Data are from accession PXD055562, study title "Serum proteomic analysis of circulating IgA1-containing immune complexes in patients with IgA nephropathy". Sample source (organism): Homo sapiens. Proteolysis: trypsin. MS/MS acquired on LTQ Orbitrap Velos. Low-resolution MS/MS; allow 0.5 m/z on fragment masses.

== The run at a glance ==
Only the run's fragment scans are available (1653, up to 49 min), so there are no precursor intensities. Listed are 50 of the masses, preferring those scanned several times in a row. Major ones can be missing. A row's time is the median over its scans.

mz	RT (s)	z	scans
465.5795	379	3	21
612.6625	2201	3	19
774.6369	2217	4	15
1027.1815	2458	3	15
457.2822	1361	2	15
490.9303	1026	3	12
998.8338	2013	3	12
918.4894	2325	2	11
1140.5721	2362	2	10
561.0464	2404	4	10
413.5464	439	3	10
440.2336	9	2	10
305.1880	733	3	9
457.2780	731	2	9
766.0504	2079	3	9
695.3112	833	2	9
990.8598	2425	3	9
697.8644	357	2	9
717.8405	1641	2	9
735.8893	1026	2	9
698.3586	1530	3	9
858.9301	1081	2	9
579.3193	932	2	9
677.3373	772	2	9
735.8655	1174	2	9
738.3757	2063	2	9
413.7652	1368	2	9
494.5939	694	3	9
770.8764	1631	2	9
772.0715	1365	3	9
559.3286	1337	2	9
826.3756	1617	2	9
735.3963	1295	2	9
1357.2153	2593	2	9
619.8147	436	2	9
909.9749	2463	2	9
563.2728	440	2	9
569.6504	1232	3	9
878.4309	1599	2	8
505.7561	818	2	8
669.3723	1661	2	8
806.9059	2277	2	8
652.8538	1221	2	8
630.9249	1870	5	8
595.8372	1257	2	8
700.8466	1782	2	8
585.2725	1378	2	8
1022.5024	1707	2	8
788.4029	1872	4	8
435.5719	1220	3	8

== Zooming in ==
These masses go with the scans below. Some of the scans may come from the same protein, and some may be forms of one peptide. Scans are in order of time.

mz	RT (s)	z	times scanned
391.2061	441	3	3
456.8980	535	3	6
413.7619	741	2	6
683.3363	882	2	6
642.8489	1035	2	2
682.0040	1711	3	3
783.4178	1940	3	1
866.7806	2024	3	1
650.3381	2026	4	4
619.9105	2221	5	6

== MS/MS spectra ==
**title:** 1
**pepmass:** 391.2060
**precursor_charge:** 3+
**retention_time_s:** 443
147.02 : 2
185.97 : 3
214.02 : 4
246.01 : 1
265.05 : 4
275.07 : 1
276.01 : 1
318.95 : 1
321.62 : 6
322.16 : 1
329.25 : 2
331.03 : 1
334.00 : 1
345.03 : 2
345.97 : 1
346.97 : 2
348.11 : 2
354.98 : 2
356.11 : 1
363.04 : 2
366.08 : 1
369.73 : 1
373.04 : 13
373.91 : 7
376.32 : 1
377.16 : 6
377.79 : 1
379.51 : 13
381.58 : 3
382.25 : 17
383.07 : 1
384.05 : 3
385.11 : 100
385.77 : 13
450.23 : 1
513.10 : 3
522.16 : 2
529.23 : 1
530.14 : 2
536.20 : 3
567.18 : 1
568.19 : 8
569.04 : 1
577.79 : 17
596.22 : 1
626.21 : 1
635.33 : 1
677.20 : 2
Ranked matches:
1. QGSQELPREK	0.99
Ion assignments:
321.62 y5^2
185.97 b2
384.05 b4-17
373.04 a4
385.11 precursor-18^3

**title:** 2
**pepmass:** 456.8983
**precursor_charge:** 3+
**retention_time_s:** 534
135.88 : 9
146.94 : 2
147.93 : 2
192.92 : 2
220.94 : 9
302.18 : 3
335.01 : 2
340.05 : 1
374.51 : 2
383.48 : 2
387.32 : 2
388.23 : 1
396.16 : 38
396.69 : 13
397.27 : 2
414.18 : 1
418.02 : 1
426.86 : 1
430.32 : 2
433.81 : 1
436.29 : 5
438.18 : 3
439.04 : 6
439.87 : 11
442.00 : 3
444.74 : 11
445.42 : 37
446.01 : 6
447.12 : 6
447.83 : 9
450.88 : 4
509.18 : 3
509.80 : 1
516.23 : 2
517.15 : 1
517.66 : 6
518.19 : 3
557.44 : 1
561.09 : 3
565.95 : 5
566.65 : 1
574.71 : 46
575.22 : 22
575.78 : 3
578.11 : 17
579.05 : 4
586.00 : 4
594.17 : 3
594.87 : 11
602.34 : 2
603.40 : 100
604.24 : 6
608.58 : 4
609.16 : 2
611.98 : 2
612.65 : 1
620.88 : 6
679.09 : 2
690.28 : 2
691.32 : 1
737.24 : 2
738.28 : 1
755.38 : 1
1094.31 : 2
Ranked matches:
1. YGNQDTSSQLKK	0.99
Ion assignments:
146.94 y1
302.18 y5^2
690.28 y6
396.16 y7^2
517.66 y9^2
574.71 y10^2
220.94 b2
578.11 b5
1094.31 b10
611.98 b11^2
387.32 y7-18^2
444.74 y8-18^2
446.01 b4-17
561.09 b5-17
192.92 a2
603.40 y5 or y11^2
450.88 precursor-18^3
135.88 immonium Y
579.05 b5 iso1
691.32 y6 iso1

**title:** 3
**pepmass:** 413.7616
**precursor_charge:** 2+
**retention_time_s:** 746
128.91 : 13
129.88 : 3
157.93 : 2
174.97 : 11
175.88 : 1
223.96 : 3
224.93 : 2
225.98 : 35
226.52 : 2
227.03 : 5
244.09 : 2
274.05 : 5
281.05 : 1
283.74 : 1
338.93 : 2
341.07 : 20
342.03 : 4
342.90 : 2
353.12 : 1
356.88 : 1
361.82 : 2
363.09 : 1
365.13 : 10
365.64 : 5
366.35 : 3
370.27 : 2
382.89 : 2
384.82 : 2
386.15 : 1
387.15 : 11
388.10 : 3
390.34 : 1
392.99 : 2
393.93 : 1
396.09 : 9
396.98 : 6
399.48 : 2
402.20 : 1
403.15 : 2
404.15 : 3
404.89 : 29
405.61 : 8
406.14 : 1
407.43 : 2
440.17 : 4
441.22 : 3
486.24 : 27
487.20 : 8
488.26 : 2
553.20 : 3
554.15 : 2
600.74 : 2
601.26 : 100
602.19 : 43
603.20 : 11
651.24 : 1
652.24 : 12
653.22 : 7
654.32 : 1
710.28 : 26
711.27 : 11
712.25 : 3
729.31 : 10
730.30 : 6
Ranked matches:
1. PKDVLVR	0.99
Ion assignments:
174.97 y1
274.05 y2
387.15 y3
486.24 y4
601.26 y5
729.31 y6
365.13 y6^2
225.98 b2
341.07 b3
440.17 b4
553.20 b5
652.24 b6
404.89 precursor-18^2
388.10 y3 iso1
487.20 y4 iso1
602.19 y5 iso1
730.30 y6 iso1

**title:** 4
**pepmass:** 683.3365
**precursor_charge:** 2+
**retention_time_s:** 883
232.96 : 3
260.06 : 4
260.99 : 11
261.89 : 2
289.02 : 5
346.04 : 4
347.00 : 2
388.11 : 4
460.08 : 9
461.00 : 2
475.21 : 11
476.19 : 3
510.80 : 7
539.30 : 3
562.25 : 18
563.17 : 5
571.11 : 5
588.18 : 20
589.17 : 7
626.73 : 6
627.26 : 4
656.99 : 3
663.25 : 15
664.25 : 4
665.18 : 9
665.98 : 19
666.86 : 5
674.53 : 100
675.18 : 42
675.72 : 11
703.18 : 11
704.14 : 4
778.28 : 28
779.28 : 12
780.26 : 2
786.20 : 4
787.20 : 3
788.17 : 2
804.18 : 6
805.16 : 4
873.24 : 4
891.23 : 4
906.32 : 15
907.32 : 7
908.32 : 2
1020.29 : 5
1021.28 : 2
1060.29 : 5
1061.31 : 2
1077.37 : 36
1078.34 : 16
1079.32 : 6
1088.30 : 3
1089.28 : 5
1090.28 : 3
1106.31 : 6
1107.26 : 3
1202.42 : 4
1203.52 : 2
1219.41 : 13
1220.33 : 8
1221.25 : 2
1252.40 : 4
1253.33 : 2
Ranked matches:
1. TGTVDNNTSTDLK	0.85
2. anything else	0.15
Ion assignments:
778.28 y7
588.18 b6
1219.41 b12
571.11 b6-17
786.20 b8-17
873.24 b9-17
1202.42 b12-17
674.53 precursor-18^2
675.18 precursor-17^2
589.17 b6 iso1
779.28 y7 iso1
1203.52 b12-17 iso1
1220.33 b12 iso1

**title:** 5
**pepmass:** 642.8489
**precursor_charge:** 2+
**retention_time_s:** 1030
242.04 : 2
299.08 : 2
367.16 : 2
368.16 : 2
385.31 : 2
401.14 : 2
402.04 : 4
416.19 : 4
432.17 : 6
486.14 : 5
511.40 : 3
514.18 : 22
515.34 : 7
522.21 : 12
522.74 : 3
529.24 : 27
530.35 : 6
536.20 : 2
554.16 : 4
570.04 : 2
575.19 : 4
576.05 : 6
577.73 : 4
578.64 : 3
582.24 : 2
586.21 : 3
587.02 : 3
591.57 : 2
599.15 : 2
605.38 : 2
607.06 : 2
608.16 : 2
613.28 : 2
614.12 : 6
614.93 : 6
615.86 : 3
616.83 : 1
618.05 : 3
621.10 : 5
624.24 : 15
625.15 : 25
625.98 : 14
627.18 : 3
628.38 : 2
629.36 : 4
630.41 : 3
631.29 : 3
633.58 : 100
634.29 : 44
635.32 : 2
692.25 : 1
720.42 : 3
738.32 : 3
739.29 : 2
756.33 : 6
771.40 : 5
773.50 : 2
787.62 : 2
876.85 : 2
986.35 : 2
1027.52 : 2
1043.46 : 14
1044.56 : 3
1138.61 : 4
Ranked matches:
1. LQGSQELPREK	0.99
Ion assignments:
432.17 y3
529.24 y4
771.40 y6
1043.46 y9
522.21 y9^2
586.21 y10^2
242.04 b2
299.08 b3
514.18 b5
756.33 b7
1138.61 b10
624.24 y5-18
368.16 b4-18
625.15 b6-18
738.32 b7-18
633.58 precursor-18^2
515.34 b5 iso1
530.35 y4 iso1
1044.56 y9 iso1

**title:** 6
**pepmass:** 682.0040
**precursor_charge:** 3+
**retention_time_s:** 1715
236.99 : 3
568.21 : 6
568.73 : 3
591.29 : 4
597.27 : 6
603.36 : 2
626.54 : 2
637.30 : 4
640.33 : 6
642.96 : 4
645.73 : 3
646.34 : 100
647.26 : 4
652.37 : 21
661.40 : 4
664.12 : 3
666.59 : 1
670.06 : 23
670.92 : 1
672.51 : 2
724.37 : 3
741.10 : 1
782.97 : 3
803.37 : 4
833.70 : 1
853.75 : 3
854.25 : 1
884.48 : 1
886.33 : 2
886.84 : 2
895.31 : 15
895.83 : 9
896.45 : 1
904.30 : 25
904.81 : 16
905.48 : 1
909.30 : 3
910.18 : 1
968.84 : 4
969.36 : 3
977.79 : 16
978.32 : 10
Ranked matches:
1. YLTWASRQEPSQGTTTFA	0.99
Ion assignments:
236.99 y2
597.27 y6
909.30 y9
568.21 b9^2
724.37 b12^2
803.37 b14^2
853.75 b15^2
904.30 b16^2
977.79 b17^2
895.31 b16-18^2
968.84 b17-18^2
910.18 y9 iso1

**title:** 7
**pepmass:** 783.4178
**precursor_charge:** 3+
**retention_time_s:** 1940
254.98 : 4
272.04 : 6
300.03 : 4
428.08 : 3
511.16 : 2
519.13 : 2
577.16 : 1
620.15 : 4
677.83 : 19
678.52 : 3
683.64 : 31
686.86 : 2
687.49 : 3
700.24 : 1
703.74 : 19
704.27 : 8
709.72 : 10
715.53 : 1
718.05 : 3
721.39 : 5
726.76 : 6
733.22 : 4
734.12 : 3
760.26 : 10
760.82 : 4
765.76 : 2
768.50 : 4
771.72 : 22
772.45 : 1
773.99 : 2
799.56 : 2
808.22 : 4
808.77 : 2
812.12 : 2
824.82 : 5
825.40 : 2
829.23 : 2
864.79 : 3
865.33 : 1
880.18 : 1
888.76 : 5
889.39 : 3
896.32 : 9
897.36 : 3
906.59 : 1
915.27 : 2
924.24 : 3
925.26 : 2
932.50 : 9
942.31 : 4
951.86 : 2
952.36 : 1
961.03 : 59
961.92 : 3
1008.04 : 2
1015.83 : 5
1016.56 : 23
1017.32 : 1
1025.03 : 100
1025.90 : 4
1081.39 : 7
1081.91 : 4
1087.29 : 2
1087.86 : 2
Ranked matches:
1. WLQGSQELPREKYLTWASR	0.99
Ion assignments:
620.15 y5
733.22 y6
896.32 y7
703.74 y11^2
760.26 y12^2
824.82 y13^2
888.76 y14^2
932.50 y15^2
961.03 y16^2
1025.03 y17^2
683.64 y17^3
1081.39 y18^2
300.03 b2
428.08 b3
829.23 b7
942.31 b8
726.76 b12^2
808.22 b13^2
864.79 b14^2
951.86 y16-18^2
511.16 b9-18^2
272.04 a2
734.12 y6 iso1
897.36 y7 iso1

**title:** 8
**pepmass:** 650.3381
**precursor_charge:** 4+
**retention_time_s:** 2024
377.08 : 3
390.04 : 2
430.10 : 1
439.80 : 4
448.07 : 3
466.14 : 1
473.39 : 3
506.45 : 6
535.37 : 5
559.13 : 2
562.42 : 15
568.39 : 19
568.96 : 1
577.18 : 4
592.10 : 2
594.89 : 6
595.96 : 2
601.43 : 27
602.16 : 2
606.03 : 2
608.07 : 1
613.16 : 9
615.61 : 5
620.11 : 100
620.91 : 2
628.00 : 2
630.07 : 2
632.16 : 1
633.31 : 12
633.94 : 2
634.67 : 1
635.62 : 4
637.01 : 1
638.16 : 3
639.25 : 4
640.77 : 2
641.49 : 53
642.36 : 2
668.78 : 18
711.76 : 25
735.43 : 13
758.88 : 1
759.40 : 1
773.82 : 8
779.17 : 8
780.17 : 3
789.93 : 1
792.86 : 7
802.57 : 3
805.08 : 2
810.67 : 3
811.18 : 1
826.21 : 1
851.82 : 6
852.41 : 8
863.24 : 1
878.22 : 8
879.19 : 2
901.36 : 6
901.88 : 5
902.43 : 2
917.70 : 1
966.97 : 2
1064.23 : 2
Ranked matches:
1. TIDRLAGKPTHINVSVVMAEADGTC	0.99
Ion assignments:
802.57 b15^2
568.39 b16^3
601.43 b17^3
668.78 b19^3
711.76 b20^3
735.43 b21^3
377.08 y4-18
448.07 y5-18
577.18 y6-18
562.42 b16-18^3
773.82 y15^2 or b22^3

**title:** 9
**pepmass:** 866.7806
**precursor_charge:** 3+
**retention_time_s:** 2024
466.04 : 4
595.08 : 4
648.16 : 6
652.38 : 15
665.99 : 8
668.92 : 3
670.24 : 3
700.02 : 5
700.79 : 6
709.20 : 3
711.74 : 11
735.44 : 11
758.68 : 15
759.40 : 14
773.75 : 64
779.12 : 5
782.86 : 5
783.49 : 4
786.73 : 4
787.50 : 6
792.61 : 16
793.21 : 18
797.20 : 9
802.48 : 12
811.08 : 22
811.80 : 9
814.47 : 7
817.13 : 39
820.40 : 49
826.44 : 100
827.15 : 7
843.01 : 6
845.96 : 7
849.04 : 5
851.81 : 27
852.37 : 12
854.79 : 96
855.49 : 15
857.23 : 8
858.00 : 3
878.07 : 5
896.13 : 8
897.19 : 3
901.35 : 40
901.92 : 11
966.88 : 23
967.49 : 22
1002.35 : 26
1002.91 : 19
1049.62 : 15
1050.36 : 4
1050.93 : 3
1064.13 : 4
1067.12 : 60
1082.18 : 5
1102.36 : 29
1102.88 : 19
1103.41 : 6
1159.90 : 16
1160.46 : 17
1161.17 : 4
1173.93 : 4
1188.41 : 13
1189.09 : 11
Ranked matches:
1. TIDRLAGKPTHINVSVVMAEADGTC	0.99
Ion assignments:
466.04 y5
595.08 y6
665.99 y7
797.20 y8
896.13 y9
670.24 b6
855.49 b8
759.40 b14^2
802.48 b15^2
851.81 b16^2
901.35 b17^2
966.88 b18^2
1002.91 b19^2
1067.12 b20^2
1102.88 b21^2
1160.46 b22^2
1189.09 b23^2
826.44 b24^3
652.38 b12^2 or b6-18
773.75 y15^2 or b22^3
897.19 y9 iso1

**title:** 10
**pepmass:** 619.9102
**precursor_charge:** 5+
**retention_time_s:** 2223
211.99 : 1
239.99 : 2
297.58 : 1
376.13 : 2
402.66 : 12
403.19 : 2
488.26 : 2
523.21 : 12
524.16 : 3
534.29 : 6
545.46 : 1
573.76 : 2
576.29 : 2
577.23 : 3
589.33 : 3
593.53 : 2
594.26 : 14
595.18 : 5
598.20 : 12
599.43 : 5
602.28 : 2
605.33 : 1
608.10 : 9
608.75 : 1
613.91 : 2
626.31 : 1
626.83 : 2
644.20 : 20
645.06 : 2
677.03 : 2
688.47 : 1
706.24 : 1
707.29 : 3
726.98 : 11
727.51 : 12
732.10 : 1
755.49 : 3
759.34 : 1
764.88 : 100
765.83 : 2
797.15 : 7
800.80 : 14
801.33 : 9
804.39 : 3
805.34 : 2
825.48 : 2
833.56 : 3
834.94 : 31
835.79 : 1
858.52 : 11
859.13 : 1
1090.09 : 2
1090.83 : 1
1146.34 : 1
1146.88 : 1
Ranked matches:
1. VAAEDWKKGDTFSCM[Oxidation]VGHEALPLAFTQK	0.80
2. VAAEDW[Oxidation]KKGDTFSCMVGHEALPLAFTQK	0.05
Ion assignments (best match):
376.13 y3
523.21 y4
594.26 y5
707.29 y6
804.39 y7
402.66 y7^2
1090.09 b20^2
726.98 b20^3
764.88 b21^3
858.52 b24^3
576.29 y5-18
577.23 y5-17
644.20 a6
834.94 b23^3 or b15-17^2
524.16 y4 iso1
595.18 y5 iso1
805.34 y7 iso1

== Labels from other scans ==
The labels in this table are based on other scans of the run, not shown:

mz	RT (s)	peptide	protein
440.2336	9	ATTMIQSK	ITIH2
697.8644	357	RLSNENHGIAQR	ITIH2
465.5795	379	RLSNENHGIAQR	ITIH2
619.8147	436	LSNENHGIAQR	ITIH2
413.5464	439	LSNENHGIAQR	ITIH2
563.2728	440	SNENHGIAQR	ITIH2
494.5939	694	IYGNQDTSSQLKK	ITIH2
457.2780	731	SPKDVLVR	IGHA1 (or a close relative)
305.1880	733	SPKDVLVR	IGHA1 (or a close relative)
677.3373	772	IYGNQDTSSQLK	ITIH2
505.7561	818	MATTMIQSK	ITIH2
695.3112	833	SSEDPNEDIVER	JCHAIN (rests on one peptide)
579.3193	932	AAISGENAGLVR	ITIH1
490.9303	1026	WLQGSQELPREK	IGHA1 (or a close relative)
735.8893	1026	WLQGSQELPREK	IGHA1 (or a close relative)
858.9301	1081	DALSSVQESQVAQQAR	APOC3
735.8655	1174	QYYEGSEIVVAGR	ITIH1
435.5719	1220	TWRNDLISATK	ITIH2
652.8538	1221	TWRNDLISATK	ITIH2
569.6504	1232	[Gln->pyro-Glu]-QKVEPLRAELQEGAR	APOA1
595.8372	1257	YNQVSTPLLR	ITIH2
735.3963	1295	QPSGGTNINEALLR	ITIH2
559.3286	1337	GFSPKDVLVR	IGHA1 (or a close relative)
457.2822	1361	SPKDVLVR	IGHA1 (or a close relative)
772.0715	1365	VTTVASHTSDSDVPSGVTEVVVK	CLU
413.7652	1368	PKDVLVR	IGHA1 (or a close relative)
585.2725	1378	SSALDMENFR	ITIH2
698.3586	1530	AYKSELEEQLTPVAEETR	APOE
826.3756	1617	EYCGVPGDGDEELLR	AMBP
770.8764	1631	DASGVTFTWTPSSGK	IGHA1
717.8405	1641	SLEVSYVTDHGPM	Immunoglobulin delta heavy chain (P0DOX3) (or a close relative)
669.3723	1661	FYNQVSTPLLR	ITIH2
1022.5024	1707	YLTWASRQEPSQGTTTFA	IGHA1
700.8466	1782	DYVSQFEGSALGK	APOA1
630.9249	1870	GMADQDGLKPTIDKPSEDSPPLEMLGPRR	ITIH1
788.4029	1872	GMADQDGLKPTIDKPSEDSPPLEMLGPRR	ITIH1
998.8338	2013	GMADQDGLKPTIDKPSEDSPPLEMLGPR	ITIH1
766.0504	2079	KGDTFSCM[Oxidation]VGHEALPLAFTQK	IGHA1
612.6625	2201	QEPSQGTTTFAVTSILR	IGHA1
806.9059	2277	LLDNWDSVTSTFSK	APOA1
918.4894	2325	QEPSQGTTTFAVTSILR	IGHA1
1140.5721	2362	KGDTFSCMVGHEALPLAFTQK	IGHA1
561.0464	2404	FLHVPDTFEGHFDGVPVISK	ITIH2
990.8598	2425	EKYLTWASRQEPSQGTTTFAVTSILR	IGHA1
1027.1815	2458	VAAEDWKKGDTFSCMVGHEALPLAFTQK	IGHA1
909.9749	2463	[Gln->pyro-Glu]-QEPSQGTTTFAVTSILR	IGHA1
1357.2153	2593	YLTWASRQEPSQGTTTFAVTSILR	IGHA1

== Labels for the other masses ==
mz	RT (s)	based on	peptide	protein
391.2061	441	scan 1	QGSQELPREK	IGHA1 (or a close relative)
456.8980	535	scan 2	YGNQDTSSQLKK	ITIH2
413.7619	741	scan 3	PKDVLVR	IGHA1 (or a close relative)
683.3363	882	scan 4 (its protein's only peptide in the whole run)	TGTVDNNTSTDLK	C1QTNF3 (rests on one peptide)
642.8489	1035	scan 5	LQGSQELPREK	IGHA1 (or a close relative)
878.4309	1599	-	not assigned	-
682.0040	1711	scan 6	YLTWASRQEPSQGTTTFA	IGHA1
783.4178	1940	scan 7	WLQGSQELPREKYLTWASR	IGHA1 (or a close relative)
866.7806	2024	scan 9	TIDRLAGKPTHINVSVVMAEADGTC	Immunoglobulin alpha-2 heavy chain (P0DOX2)
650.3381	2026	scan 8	TIDRLAGKPTHINVSVVMAEADGTC	Immunoglobulin alpha-2 heavy chain (P0DOX2)
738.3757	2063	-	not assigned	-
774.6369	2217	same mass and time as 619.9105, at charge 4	VAAEDWKKGDTFSCM[Oxidation]VGHEALPLAFTQK (site uncertain)	IGHA1
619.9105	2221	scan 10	VAAEDWKKGDTFSCM[Oxidation]VGHEALPLAFTQK (site uncertain)	IGHA1

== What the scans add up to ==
- Scans 1, 3, 5, 6, 7 and 10: 6 peptides of Immunoglobulin heavy constant alpha 1 (IGHA1, P01876). These scans cover residues 257-293 and 300-327 of its 398 residues. 4 of the peptides could also come from a close relative.